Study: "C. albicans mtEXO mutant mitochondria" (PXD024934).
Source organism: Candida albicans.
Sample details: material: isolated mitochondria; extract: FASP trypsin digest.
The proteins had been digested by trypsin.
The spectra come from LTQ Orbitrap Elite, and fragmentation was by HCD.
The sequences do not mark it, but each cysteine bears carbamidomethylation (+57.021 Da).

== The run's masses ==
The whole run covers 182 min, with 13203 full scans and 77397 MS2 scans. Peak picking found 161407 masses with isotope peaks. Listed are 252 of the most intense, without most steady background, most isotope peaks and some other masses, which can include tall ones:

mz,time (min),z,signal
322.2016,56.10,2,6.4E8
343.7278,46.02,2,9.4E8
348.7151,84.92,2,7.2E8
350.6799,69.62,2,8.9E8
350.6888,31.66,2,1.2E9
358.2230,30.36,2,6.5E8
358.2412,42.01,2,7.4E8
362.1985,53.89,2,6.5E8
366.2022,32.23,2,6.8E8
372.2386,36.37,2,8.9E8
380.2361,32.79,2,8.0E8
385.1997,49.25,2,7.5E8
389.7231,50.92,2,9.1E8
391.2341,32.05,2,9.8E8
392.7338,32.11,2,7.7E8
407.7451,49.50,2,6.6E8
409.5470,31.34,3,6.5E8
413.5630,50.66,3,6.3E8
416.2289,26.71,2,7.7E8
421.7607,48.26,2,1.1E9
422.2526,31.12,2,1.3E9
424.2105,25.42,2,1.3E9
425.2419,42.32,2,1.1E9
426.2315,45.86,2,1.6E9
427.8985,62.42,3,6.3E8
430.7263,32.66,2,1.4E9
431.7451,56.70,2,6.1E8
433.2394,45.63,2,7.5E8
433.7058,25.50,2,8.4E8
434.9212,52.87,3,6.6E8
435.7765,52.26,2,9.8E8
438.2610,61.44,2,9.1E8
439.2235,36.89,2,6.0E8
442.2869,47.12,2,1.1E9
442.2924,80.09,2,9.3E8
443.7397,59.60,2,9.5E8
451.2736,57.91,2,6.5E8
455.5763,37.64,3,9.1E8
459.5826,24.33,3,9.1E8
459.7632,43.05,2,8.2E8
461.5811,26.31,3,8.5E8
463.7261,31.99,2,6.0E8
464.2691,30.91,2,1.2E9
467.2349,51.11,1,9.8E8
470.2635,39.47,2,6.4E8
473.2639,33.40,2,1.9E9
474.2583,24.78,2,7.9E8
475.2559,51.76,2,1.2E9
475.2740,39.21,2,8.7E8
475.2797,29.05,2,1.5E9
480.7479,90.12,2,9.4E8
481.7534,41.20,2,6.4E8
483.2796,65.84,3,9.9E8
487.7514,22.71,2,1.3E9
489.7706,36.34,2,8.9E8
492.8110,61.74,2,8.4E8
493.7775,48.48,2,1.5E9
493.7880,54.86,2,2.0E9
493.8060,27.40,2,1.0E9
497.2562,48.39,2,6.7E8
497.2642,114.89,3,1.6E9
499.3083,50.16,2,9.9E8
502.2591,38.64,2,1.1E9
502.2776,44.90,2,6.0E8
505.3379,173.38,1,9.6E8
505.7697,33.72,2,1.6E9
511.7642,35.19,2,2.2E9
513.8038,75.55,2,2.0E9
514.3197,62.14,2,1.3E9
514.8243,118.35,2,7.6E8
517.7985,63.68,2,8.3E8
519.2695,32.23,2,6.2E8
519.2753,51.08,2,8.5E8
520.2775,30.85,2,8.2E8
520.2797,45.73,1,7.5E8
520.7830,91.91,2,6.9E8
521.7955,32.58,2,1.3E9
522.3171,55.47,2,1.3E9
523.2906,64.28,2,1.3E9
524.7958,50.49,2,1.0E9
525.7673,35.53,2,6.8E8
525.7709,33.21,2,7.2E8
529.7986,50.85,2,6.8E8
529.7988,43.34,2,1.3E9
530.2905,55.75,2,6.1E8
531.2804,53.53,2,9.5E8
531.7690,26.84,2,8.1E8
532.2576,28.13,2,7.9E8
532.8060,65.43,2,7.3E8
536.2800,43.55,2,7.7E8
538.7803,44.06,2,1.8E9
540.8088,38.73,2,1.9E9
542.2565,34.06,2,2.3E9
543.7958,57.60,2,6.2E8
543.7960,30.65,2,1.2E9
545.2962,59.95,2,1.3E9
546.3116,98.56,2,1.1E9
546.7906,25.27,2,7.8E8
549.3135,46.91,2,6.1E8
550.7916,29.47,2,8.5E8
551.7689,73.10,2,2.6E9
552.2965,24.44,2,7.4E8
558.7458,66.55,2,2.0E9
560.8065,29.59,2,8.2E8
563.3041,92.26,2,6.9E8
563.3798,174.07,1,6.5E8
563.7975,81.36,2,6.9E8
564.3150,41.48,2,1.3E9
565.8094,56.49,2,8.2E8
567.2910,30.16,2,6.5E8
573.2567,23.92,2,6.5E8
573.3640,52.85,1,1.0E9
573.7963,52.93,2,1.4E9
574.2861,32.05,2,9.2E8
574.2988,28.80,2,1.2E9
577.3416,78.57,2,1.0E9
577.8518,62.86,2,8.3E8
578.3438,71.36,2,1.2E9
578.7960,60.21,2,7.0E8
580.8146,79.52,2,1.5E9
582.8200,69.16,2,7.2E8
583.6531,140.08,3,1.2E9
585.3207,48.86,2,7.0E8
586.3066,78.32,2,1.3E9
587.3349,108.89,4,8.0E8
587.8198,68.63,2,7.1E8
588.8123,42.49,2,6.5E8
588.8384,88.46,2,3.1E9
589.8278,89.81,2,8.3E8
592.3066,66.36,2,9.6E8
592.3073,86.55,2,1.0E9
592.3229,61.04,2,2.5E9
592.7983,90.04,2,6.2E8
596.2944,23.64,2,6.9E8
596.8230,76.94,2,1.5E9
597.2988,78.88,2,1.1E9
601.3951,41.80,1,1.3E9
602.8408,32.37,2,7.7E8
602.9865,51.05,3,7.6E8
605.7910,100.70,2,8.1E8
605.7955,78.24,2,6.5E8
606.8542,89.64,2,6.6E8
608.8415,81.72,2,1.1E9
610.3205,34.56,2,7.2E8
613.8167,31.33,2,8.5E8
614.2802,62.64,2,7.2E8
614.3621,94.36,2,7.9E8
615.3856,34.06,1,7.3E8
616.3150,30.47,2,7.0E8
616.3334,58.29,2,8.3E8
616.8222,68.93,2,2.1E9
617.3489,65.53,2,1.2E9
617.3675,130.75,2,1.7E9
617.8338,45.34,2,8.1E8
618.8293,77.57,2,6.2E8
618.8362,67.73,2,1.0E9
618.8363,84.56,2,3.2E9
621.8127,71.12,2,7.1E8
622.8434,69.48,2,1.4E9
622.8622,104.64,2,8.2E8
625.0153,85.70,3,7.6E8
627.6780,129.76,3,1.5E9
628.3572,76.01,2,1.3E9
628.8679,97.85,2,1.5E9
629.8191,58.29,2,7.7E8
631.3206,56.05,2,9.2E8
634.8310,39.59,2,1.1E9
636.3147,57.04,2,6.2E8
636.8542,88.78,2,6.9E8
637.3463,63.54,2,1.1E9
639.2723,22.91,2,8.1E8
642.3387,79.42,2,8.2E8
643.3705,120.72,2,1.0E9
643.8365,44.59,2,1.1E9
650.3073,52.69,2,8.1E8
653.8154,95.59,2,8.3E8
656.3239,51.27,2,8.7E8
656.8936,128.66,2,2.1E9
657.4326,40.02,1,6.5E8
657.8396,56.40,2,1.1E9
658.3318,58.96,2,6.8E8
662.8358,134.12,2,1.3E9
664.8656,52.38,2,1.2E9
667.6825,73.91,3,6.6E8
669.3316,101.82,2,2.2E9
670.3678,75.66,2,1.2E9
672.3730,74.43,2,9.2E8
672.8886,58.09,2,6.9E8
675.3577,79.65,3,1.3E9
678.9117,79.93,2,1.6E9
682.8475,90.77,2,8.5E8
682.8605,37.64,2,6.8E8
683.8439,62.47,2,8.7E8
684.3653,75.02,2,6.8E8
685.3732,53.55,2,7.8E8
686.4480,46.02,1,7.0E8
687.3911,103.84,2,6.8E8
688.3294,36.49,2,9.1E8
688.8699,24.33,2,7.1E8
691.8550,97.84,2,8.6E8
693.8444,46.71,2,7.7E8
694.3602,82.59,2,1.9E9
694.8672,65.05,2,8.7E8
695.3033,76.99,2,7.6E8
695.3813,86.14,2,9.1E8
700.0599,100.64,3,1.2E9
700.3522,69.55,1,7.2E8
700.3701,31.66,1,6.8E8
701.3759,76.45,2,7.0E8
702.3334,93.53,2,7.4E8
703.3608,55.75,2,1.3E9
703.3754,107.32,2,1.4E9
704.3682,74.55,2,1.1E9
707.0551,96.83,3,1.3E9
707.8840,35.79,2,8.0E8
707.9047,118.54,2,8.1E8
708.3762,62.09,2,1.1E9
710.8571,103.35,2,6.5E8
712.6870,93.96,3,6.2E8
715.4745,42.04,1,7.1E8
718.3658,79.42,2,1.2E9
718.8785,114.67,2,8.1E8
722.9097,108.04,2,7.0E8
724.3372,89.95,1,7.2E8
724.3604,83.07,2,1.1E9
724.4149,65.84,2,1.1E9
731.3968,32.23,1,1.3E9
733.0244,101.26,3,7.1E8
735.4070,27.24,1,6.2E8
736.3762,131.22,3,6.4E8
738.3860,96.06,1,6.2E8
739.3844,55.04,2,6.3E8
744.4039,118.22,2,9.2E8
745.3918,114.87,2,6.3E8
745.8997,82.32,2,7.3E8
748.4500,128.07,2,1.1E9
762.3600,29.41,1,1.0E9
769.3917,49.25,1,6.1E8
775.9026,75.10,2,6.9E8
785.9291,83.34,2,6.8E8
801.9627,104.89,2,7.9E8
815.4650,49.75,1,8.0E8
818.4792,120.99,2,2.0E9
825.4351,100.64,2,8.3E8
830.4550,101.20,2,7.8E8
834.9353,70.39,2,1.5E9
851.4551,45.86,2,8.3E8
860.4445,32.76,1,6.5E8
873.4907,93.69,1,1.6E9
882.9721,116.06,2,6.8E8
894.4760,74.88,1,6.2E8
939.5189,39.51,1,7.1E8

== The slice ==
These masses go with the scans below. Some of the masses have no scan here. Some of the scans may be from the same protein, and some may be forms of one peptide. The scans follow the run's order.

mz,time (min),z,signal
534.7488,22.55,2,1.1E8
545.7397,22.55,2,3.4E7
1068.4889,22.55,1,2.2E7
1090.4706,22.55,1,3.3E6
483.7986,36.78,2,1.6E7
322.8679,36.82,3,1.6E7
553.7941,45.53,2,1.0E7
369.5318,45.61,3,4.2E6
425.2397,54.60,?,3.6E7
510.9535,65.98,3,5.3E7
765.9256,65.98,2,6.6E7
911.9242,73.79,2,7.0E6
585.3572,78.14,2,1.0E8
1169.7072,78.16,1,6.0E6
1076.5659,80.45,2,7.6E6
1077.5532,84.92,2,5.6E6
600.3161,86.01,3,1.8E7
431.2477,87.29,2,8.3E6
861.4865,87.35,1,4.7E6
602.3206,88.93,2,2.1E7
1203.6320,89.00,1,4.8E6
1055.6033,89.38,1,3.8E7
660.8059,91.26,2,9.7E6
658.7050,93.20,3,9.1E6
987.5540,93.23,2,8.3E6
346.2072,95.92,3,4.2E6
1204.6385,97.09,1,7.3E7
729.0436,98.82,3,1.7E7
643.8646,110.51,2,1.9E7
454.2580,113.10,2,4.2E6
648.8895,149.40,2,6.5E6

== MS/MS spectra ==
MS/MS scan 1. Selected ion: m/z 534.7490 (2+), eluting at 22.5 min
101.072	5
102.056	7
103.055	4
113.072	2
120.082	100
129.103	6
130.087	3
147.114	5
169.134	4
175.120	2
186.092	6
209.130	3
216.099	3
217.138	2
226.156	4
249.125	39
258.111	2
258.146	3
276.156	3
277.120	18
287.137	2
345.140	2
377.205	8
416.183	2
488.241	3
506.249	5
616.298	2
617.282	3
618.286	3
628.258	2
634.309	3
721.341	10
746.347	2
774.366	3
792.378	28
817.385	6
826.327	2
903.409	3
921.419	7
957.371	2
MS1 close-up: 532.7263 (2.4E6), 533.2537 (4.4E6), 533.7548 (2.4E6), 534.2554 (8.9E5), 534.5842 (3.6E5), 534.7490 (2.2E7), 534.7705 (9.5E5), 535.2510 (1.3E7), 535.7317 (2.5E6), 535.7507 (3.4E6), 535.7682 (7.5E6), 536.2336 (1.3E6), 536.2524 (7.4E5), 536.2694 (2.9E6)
Top hit: FEASQETEK (very strong, 99%)
Identified fragments:
imm. F: 120.082
a(2): 249.125
y(7): 792.378
b(2): 277.120
y(6): 721.341
y(3): 377.205
y(8): 921.419
imm. E: 102.056
y(1)-18: 129.103
y(4): 506.249
imm. Q: 101.072
y(1): 147.114
y(7)-18: 774.366
y(5): 634.309
y(1)-17: 130.087
y(4)-18: 488.241
y(8)-18: 903.409
y(2): 276.156
SQ internal: 216.099
y(5)-17: 617.282
y(2)-18: 258.146
EASQ internal: 416.183
QE internal: 258.111
SQE internal: 345.140
ASQ internal: 287.137
y(5)-18: 616.298

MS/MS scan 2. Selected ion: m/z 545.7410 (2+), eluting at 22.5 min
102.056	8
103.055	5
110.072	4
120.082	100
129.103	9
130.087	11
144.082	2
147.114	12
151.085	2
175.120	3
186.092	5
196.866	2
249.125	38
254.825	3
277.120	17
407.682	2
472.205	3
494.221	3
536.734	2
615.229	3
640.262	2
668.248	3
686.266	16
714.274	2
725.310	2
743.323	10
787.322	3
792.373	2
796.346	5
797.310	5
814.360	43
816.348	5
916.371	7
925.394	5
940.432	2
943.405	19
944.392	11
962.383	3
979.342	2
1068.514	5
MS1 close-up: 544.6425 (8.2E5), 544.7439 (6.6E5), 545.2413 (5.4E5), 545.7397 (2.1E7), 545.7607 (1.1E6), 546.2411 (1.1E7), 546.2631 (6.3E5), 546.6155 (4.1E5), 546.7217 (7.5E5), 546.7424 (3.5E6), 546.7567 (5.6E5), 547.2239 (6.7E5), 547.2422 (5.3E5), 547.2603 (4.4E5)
Compared with scan 1, this peptide measures about 21.98 Da heavier. Shared peaks include that scan's b(2) and y(1). Shifted by that mass: scan 1's y(6) to 743.323, y(7) to 814.360, y(8) to 943.405.
Top hit: FEASQETEK, carrying a sodium ion in place of a proton (+21.982 Da) at an undetermined site (strong, 90%)
Identified fragments:
imm. F: 120.082
y(7): 814.360
a(2): 249.125
y(8): 943.405
b(2): 277.120
y(1): 147.114
y(1)-17: 130.087
y(6): 743.323
y(1)-18: 129.103
imm. E: 102.056
y(7)-18: 796.346
b(7)-18: 797.310
y(8)-18: 925.394
y(8)(2+): 472.205
b(6): 714.274
p-18(2+): 536.734
y(7)(2+): 407.682
y(6)-18: 725.310

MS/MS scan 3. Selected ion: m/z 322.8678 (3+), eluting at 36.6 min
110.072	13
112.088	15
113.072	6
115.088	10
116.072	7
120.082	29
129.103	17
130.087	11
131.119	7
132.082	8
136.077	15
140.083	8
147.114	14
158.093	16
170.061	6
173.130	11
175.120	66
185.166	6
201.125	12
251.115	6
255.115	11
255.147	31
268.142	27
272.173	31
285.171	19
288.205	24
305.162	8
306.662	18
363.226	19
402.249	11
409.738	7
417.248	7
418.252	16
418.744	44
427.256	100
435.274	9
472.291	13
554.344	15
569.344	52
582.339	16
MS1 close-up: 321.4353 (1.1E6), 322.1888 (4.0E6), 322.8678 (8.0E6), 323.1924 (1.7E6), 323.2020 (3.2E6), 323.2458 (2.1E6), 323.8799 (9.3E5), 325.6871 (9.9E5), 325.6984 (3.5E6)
Top hit: LQRPSLPR (very strong, 99%)
Identified fragments:
y(7)(2+): 427.256
y(1): 175.120
y(5): 569.344
y(7)-17(2+): 418.744
y(2)-17: 255.147
y(2): 272.173
y(6)(2+): 363.226
y(7)(3+): 285.171
y(7)-18(2+): 418.252
y(1)-17: 158.093
b(5): 582.339
imm. R-17: 112.088
a(5): 554.344
y(4): 472.291
SL internal: 201.125
SL-28 internal: 173.130

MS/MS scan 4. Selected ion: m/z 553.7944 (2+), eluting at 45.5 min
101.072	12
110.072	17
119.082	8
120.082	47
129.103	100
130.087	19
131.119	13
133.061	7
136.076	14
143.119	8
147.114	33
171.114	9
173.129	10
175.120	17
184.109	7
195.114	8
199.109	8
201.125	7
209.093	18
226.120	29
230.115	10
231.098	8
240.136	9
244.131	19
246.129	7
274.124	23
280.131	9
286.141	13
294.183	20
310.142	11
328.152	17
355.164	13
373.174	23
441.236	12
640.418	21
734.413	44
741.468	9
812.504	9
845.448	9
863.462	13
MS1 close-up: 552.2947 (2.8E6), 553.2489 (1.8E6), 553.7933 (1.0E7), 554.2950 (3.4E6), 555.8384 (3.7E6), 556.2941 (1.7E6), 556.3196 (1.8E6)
Top hit: DKEPTEIFK (very strong, 99%)
Identified fragments:
y(1)-18: 129.103
imm. F: 120.082
y(6): 734.413
y(1): 147.114
b(2)-18: 226.120
b(3): 373.174
y(2): 294.183
y(1)-17: 130.087
b(2): 244.131
EPT internal: 328.152
b(5)(2+): 286.141
y(7): 863.462
b(3)-18: 355.164
PTEI internal: 441.236
EPT-18 internal: 310.142
PT-28 internal: 171.114
y(7)-18: 845.448
PT internal: 199.109
TE internal: 231.098

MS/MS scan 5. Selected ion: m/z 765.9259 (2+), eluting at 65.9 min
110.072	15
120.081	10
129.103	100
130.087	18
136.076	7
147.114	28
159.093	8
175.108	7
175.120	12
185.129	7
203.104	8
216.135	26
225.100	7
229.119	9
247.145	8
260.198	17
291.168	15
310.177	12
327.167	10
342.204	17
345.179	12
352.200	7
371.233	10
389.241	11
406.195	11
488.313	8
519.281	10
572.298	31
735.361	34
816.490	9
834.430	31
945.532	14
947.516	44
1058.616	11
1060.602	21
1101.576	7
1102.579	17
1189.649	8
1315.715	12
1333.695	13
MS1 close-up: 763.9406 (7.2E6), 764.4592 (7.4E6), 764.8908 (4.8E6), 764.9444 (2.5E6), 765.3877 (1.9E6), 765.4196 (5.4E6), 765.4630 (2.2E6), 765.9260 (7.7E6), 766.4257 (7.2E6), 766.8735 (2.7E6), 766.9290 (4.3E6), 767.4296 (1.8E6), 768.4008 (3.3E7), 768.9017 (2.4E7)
Top hit: SKEQLESQLVELK (very strong, 99%)
Identified fragments:
y(1)-18: 129.103
y(1): 147.114
b(2): 216.135
y(1)-17: 130.087
y(2): 260.198
LVE internal: 342.204
y(8): 945.532
y(11): 1315.715
b(3): 345.179
y(9): 1058.616
y(3): 389.241
b(3)-18: 327.167
y(3)-18: 371.233
y(7): 816.490
y(4): 488.313

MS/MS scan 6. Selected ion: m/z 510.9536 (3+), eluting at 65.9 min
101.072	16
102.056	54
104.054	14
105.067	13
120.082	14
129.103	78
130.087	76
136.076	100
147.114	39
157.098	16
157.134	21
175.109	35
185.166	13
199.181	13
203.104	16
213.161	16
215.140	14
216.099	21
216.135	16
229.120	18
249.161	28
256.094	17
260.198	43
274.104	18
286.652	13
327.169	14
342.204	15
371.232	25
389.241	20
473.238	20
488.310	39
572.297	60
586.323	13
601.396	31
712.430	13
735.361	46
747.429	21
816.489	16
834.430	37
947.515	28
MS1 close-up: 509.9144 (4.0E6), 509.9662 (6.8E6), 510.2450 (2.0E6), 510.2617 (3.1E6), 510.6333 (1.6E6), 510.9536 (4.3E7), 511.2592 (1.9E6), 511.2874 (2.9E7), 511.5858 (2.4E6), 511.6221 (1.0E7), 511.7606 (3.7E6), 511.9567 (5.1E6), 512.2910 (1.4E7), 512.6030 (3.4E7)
Same neutral mass as scan 5, at another charge and at about the same time. The peaks in common include that scan's b(2), y(1), y(2), y(3), y(4) and y(7).
Top hit: SKEQLESQLVELK (very strong, 99%)
Identified fragments:
y(1)-18: 129.103
y(1)-17: 130.087
imm. E: 102.056
y(2): 260.198
y(4): 488.310
y(1): 147.114
y(5): 601.396
y(3)-18: 371.232
y(3): 389.241
b(4): 473.238
imm. Q: 101.072
y(7): 816.489
b(2): 216.135
LVE internal: 342.204
b(3)-18: 327.169
y(6)-17: 712.430
b(5): 586.323

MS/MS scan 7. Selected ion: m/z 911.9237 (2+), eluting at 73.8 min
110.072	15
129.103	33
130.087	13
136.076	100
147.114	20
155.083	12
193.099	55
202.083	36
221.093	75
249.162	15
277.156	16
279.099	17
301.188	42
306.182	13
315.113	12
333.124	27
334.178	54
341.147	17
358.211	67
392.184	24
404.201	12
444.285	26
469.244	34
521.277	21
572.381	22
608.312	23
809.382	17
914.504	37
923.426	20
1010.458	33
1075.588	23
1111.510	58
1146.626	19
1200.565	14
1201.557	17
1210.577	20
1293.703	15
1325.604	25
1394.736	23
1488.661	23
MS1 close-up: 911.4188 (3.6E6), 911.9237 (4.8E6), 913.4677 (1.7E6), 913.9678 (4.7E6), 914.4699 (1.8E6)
Top hit: GYIYDVTSNSNSYGPGK isolated at M+1 (very strong, 99%)
Identified fragments:
imm. Y: 136.076
b(2): 221.093
y(4): 358.211
y(11): 1111.510
a(2): 193.099
b(3): 334.178
y(3): 301.188
SN internal: 202.083
y(1)-18: 129.103
y(10): 1010.458
y(13): 1325.604
IYD internal: 392.184
y(6): 608.312
y(14): 1488.661
y(5): 521.277
y(12): 1210.577
y(1): 147.114
y(9): 923.426
y(8): 809.382
YD internal: 279.099
YI internal: 277.156
YI-28 internal: 249.162
a(3): 306.182
y(1)-17: 130.087
GP internal: 155.083

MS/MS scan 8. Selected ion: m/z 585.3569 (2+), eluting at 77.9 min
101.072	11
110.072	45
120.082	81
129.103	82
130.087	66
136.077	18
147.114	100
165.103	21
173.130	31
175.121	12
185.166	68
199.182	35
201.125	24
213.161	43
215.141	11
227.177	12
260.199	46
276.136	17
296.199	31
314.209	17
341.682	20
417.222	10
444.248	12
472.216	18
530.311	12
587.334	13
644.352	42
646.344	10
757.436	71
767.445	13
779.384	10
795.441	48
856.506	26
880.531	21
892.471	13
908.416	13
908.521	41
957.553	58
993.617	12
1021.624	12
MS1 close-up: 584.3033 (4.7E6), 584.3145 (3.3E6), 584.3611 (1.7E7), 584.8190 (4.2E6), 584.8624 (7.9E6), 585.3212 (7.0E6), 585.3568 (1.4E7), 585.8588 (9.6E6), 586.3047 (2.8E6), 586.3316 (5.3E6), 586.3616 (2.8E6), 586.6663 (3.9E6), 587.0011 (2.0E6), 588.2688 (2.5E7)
Top hit: VLTVINLNQR (very strong, 99%)
Identified fragments:
y(6): 757.436
a(2): 185.166
y(8): 957.553
b(2): 213.161
y(5): 644.352
b(3)-18: 296.199
y(7): 856.506
b(3): 314.209
y(4): 530.311
y(1): 175.121
imm. Q: 101.072
y(3): 417.222

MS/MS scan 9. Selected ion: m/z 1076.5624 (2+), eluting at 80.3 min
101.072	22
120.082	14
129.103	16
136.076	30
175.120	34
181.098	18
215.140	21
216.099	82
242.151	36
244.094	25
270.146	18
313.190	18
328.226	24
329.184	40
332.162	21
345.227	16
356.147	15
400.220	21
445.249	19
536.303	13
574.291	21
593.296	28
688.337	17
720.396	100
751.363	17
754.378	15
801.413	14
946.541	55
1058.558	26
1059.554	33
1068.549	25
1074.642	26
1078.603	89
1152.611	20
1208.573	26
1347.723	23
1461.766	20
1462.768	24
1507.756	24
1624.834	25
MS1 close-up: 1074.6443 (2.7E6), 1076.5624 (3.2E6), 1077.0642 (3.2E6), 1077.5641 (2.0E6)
Top hit: SQLAQYNGTDKPELYVGIR (very strong, 99%)
Identified fragments:
b(2): 216.099
y(8): 946.541
b(3): 329.184
y(1): 175.120
imm. Y: 136.076
y(9): 1074.642
y(14): 1624.834
y(13)+i: 1462.768
y(12): 1347.723
imm. Q: 101.072
b(4): 400.220
y(13): 1461.766
QLA internal: 313.190
y(3): 345.227

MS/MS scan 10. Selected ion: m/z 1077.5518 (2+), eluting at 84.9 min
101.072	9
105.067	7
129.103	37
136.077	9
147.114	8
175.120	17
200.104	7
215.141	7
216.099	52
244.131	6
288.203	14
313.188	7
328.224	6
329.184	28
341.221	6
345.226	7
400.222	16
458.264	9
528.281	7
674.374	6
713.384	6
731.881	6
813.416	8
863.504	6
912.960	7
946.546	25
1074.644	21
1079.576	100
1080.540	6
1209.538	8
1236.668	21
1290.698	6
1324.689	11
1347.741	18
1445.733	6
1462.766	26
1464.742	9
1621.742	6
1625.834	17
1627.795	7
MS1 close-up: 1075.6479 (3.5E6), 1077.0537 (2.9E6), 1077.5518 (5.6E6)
Top hit: SQLAQYN(+0.98)GTDKPELYVGIR isolated at M+1 (strong, 90%)
Identified fragments:
b(2): 216.099
b(3): 329.184
y(13): 1462.766
y(8): 946.546
y(9): 1074.644
y(12): 1347.741
y(1): 175.120
y(14): 1625.834
b(4): 400.222
y(2): 288.203
imm. Y: 136.077
imm. Q: 101.072
y(14)(2+): 813.416
y(16)(2+): 912.960
b(5): 528.281
QLA internal: 313.188
y(3): 345.226
AQ internal: 200.104
y(11): 1290.698
y(12)(2+): 674.374
y(13)(2+): 731.881
DK internal: 244.131
y(13)-17: 1445.733

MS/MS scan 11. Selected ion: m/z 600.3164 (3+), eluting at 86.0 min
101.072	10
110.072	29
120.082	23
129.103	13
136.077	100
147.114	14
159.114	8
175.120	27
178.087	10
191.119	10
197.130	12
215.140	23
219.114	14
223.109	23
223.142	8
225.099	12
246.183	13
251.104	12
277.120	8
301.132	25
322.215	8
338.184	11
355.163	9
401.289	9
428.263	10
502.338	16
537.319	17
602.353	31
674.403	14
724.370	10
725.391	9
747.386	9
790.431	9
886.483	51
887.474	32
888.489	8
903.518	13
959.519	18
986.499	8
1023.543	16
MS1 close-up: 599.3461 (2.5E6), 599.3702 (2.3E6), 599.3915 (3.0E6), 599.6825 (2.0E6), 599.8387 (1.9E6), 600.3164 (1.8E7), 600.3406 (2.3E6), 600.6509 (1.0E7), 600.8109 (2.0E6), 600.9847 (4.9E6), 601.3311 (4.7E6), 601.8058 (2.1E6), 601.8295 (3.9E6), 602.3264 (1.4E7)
Top hit: YSVANQLHPDVFPGVR (strong, 90%)
Identified fragments:
imm. Y: 136.077
y(8): 886.483
imm. H: 110.072
y(1): 175.120
imm. F: 120.082
a(2): 223.109
y(9): 1023.543
y(6): 674.403
b(2): 251.104
y(4): 428.263
imm. Q: 101.072
y(13)(2+): 725.391

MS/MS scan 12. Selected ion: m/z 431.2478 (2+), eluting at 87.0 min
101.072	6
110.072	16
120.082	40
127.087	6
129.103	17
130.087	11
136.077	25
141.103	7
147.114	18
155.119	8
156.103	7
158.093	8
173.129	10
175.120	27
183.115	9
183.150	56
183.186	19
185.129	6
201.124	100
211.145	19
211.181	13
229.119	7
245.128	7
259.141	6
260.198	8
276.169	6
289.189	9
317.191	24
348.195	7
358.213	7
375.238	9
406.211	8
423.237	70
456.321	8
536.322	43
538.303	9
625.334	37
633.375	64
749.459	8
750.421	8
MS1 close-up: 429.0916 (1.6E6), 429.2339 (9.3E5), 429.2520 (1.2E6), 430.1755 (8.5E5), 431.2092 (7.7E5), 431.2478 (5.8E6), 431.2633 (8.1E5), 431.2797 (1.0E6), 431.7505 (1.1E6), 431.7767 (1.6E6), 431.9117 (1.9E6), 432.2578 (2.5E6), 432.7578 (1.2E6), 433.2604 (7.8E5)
Top hit: DLPIFTR (strong, 95%)
Identified fragments:
a(2): 201.124
y(3): 423.237
y(5): 633.375
LP-28 internal: 183.150
y(4): 536.322
imm. F: 120.082
y(1): 175.120
y(5)(2+): 317.191
LP internal: 211.145
y(3)-17: 406.211
y(1)-17: 158.093
PIF internal: 358.213
b(2): 229.119
y(2)-17: 259.141
y(2): 276.169

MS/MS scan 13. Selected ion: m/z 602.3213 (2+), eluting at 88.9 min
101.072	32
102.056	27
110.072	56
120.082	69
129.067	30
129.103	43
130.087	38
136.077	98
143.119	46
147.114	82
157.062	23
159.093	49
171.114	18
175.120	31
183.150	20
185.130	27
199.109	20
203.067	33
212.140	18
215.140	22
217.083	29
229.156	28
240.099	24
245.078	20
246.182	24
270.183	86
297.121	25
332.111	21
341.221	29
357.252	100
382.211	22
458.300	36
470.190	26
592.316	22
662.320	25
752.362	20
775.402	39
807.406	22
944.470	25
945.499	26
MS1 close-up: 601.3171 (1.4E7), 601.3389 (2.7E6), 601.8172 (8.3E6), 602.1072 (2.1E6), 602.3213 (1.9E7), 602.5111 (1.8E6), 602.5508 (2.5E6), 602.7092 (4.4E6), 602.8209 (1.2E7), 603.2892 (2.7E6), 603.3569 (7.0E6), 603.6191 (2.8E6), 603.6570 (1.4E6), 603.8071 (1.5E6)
Top hit: QQGIIDDWVK isolated at M+2 (very strong, 99%)
Identified fragments:
y(1): 147.114
imm. W: 159.093
y(1)-18: 129.103
y(6): 775.402
y(1)-17: 130.087
a(1): 101.072
y(2)-17: 229.156
b(3)-17: 297.121
y(5): 662.320
y(2): 246.182
b(2)-17: 240.099
p-18(2+): 592.316
b(7)-18: 752.362

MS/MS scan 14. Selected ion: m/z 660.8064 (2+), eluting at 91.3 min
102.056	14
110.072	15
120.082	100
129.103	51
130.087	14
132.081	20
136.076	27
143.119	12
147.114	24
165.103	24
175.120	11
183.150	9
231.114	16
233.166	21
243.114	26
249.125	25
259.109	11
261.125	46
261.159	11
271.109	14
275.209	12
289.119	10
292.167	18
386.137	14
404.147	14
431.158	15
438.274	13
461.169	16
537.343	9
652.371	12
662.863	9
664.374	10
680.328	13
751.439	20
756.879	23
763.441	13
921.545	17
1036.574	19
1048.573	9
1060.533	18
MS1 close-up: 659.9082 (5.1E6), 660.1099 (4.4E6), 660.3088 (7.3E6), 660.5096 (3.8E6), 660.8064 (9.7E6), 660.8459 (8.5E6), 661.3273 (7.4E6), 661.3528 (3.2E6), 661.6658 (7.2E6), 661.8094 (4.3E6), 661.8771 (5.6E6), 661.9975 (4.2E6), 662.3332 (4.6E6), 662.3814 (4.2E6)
Top hit: FCYDIVSASMK (weak, 60%)
Identified fragments:
imm. F: 120.082
y(1)-18: 129.103
y(2)-17: 261.125
imm. Y: 136.076
y(1): 147.114
y(1)-17: 130.087

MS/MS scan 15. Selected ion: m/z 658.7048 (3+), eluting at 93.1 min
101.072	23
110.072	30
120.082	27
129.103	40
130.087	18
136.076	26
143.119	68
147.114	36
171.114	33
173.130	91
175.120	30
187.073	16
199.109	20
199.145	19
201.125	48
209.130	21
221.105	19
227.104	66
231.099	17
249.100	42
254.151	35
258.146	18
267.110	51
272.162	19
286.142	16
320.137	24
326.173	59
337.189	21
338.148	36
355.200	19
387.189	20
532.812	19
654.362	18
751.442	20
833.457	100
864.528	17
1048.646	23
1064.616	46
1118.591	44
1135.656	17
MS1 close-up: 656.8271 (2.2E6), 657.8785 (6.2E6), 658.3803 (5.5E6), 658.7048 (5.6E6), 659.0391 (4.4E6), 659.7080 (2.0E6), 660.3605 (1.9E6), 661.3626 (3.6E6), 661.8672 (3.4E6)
Top hit: GITEPEVIAPVTIHAGIEK (strong, 90%)
Identified fragments:
a(2): 143.119
PEV internal: 326.173
y(10): 1064.616
y(1)-18: 129.103
y(1): 147.114
b(3)-18: 254.151
b(2): 171.114
imm. H: 110.072
b(3): 272.162
y(10)(2+): 532.812
y(2)-18: 258.146
y(6): 654.362
y(1)-17: 130.087
y(11): 1135.656

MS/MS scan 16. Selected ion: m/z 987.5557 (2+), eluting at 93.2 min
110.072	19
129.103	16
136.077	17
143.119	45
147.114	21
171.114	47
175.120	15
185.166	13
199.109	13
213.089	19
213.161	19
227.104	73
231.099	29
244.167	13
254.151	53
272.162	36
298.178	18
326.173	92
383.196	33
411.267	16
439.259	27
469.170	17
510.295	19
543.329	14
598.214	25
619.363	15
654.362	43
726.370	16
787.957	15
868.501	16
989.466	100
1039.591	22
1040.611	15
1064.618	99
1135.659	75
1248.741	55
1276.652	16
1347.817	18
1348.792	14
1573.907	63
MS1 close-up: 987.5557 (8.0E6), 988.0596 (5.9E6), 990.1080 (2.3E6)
Same neutral mass as scan 15, in a different charge state and at about the same time. Recurring here: scan 15's b(2), b(3), y(1), y(6), y(10) and y(11).
Top hit: GITEPEVIAPVTIHAGIEK (very strong, 99%)
Identified fragments:
y(10): 1064.618
PEV internal: 326.173
y(11): 1135.659
EP internal: 227.104
y(15): 1573.907
y(12): 1248.741
b(3)-18: 254.151
b(2): 171.114
a(2): 143.119
y(6): 654.362
b(3): 272.162
b(4)-18: 383.196
TE internal: 231.099
PEVI internal: 439.259
y(1): 147.114
TE-18 internal: 213.089
PEVIA internal: 510.295
VI internal: 213.161
imm. H: 110.072
PVT internal: 298.178
y(13): 1347.817
y(8): 868.501
b(7): 726.370
y(1)-18: 129.103
PVTIHA internal: 619.363
a(3): 244.167
EP-28 internal: 199.109
VI-28 internal: 185.166

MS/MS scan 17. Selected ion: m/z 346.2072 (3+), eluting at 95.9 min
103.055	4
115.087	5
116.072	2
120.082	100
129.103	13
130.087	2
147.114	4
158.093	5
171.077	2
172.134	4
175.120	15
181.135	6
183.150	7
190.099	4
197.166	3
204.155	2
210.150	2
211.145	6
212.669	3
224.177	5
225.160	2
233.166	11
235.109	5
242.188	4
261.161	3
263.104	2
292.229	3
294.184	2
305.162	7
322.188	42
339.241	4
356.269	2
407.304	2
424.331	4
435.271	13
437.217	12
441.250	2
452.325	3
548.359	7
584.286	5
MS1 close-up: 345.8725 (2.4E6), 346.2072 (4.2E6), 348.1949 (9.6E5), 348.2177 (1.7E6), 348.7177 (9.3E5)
Top hit: KLPIFDFR isolated at M+1 (very strong, 99%)
Identified fragments:
imm. F: 120.082
y(2): 322.188
y(1): 175.120
y(3): 437.217
IF-28 internal: 233.166
LP-28 internal: 183.150
y(2)-17: 305.162
LP internal: 211.145
b(2)-18: 224.177
FD-28 internal: 235.109
y(4): 584.286
y(1)-17: 158.093
b(3): 339.241
b(2): 242.188
a(4): 424.331
IF internal: 261.161
b(4): 452.325
FD internal: 263.104
b(2)-17: 225.160

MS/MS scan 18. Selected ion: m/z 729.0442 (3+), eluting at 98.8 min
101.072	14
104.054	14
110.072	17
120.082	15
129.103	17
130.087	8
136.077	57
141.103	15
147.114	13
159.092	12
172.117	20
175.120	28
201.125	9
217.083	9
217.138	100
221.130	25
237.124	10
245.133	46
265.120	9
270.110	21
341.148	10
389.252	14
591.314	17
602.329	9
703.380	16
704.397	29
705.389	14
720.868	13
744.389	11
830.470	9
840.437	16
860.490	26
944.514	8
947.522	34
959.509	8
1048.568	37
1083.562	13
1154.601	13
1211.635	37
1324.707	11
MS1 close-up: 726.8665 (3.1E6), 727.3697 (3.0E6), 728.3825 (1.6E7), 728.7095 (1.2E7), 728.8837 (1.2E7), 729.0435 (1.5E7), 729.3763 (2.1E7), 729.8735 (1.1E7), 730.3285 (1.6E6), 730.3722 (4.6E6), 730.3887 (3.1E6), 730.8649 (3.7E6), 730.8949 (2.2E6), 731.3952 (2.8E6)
Top hit: APGDTAALYGIAGSVHTAGLADR isolated at M+1 (strong, 90%)
Identified fragments:
imm. Y: 136.077
y(1): 175.120
PGD internal: 270.110
imm. H: 110.072
y(8): 840.437
y(7): 703.380
a(2): 141.103
y(12): 1154.601
y(11): 1083.562
y(15)(2+): 744.389
y(14): 1324.707
b(4): 341.148
y(6): 602.329

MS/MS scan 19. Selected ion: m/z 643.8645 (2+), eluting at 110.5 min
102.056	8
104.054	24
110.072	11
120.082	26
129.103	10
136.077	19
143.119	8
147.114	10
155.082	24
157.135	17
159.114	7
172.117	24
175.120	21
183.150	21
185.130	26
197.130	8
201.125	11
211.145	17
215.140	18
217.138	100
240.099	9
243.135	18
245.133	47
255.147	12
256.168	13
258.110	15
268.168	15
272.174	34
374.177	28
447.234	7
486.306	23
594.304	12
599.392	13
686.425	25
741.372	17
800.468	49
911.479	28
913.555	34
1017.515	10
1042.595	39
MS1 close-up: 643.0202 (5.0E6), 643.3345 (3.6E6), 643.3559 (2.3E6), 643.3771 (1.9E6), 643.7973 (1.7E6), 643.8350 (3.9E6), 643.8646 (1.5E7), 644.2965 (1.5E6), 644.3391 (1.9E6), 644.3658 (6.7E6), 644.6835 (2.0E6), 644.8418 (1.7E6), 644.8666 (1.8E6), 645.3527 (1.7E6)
Top hit: MLELNSITIPR (very strong, 99%)
Identified fragments:
a(2): 217.138
y(7): 800.468
b(2): 245.133
y(9): 1042.595
y(2): 272.174
y(8): 913.555
b(3): 374.177
y(6): 686.425
imm. M: 104.054
y(4): 486.306
y(1): 175.120
IP-28 internal: 183.150
LE internal: 243.135
IT internal: 215.140
IP internal: 211.145
y(5): 599.392
y(2)-17: 255.147
SI internal: 201.125
IT-18 internal: 197.130
imm. E: 102.056
Probable co-eluting peptide: TSSVGLFFGAGSR (2+, m/z 643.33): y(5) 447.234, y(6) 594.304, y(7) 741.372, y(9) 911.479

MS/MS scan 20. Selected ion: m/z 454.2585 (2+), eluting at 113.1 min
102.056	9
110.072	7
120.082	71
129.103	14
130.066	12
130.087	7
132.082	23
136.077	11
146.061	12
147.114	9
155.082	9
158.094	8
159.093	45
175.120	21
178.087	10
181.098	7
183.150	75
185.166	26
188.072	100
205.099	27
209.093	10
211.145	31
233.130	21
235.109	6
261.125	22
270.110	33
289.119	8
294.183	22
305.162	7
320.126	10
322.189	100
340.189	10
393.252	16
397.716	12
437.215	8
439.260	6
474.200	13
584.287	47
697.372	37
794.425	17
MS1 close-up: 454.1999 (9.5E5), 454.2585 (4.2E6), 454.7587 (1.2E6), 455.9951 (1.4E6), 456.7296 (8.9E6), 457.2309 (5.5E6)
Top hit: LPIFDFR (very strong, 99%)
Identified fragments:
y(2): 322.189
a(2): 183.150
imm. F: 120.082
y(4): 584.287
y(5): 697.372
b(2): 211.145
y(1): 175.120
y(6): 794.425
y(6)(2+): 397.716
y(3): 437.215
y(1)-17: 158.094
y(2)-17: 305.162

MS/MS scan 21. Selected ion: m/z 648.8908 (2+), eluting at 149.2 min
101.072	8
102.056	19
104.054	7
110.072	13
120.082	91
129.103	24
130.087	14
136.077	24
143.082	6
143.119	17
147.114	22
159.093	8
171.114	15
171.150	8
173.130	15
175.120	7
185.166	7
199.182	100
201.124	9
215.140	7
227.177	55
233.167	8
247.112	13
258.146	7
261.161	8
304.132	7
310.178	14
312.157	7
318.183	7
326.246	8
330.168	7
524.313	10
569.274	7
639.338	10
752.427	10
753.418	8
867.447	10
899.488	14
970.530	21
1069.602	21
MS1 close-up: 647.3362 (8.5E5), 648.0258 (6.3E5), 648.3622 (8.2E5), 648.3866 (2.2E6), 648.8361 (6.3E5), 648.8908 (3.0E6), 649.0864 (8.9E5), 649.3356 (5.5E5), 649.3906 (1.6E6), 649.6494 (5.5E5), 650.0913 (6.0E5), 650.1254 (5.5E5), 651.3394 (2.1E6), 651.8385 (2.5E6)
Top hit: LIVAFLDTLYK isolated at M+1 (very strong, 99%)
Identified fragments:
a(2): 199.182
imm. F: 120.082
b(2): 227.177
imm. Y: 136.077
y(1)-18: 129.103
y(1): 147.114
y(9): 1069.602
y(8): 970.530
VA-28 internal: 143.119
VA internal: 171.114
y(1)-17: 130.087
y(7): 899.488
y(2): 310.178
y(5): 639.338
y(6): 752.427
y(4): 524.313
FL-28 internal: 233.167
b(3): 326.246
FL internal: 261.161
LDT internal: 330.168
TL internal: 215.140
LDT-18 internal: 312.157
VAF internal: 318.183

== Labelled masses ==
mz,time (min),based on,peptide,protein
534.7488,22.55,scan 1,FEASQETEK,RPL35
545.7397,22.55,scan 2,"FEASQETEK and a sodium ion in place of a proton (+21.982 Da), position not fixed by the fragments",RPL35
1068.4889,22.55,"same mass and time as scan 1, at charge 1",FEASQETEK,RPL35
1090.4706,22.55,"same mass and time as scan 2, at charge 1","FEASQETEK and a sodium ion in place of a proton (+21.982 Da), position not fixed by the fragments",RPL35
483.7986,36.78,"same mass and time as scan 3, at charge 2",LQRPSLPR,RPL35
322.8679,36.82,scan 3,LQRPSLPR,RPL35
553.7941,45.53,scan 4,DKEPTEIFK,ECS2
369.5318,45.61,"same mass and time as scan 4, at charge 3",DKEPTEIFK,ECS2
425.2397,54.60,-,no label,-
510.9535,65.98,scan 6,SKEQLESQLVELK,RPL35
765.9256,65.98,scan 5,SKEQLESQLVELK,RPL35
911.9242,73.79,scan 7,GYIYDVTSNSNSYGPGK isolated at M+1,ECS2
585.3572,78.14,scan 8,VLTVINLNQR,RPL35
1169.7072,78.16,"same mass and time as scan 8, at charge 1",VLTVINLNQR,RPL35
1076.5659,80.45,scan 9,SQLAQYNGTDKPELYVGIR,ECS2
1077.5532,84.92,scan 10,SQLAQYN(+0.98)GTDKPELYVGIR isolated at M+1,ECS2
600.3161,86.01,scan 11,YSVANQLHPDVFPGVR,sphinganine-1-phosphate aldolase (A0A1D8PJQ9)
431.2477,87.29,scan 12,DLPIFTR,ECS2
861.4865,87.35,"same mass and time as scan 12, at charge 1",DLPIFTR,ECS2
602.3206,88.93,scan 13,QQGIIDDWVK isolated at M+2,ECS2
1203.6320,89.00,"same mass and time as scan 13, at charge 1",QQGIIDDWVK isolated at M+2,ECS2
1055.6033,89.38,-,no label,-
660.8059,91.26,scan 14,FCYDIVSASMK (uncertain),"sphinganine-1-phosphate aldolase (A0A1D8PJQ9), if the peptide is right"
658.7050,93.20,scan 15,GITEPEVIAPVTIHAGIEK,sphinganine-1-phosphate aldolase (A0A1D8PJQ9)
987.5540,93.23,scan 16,GITEPEVIAPVTIHAGIEK,sphinganine-1-phosphate aldolase (A0A1D8PJQ9)
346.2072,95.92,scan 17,KLPIFDFR isolated at M+1,sphinganine-1-phosphate aldolase (A0A1D8PJQ9)
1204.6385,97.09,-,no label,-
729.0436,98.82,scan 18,APGDTAALYGIAGSVHTAGLADR isolated at M+1,sphinganine-1-phosphate aldolase (A0A1D8PJQ9)
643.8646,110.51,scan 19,MLELNSITIPR,sphinganine-1-phosphate aldolase (A0A1D8PJQ9)
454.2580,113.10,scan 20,LPIFDFR,sphinganine-1-phosphate aldolase (A0A1D8PJQ9)
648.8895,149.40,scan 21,LIVAFLDTLYK isolated at M+1,sphinganine-1-phosphate aldolase (A0A1D8PJQ9)

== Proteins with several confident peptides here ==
- Scans 1, 2, 3, 5, 6 and 8: 4 peptides of Large ribosomal subunit protein uL29 (RPL35, A0A1D8PK30). These scans cover residues 13-25, 36-43, 54-63 and 95-103 of its 120 residues.
- Scans 4, 7, 9, 10, 12 and 13: 5 peptides of Cytochrome b5 heme-binding domain-containing protein (ECS2, A0A1D8PHE5). These scans cover residues 6-14, 23-65 and 104-113 of its 129 residues.
- Scans 11, 15, 16, 17, 18, 19, 20 and 21: 7 peptides of sphinganine-1-phosphate aldolase (CAALFM_C303680WA, A0A1D8PJQ9). These scans cover residues 1-11, 184-199, 247-265, 355-362 and 555-588 of its 589 residues. Scan 14 may belong here too.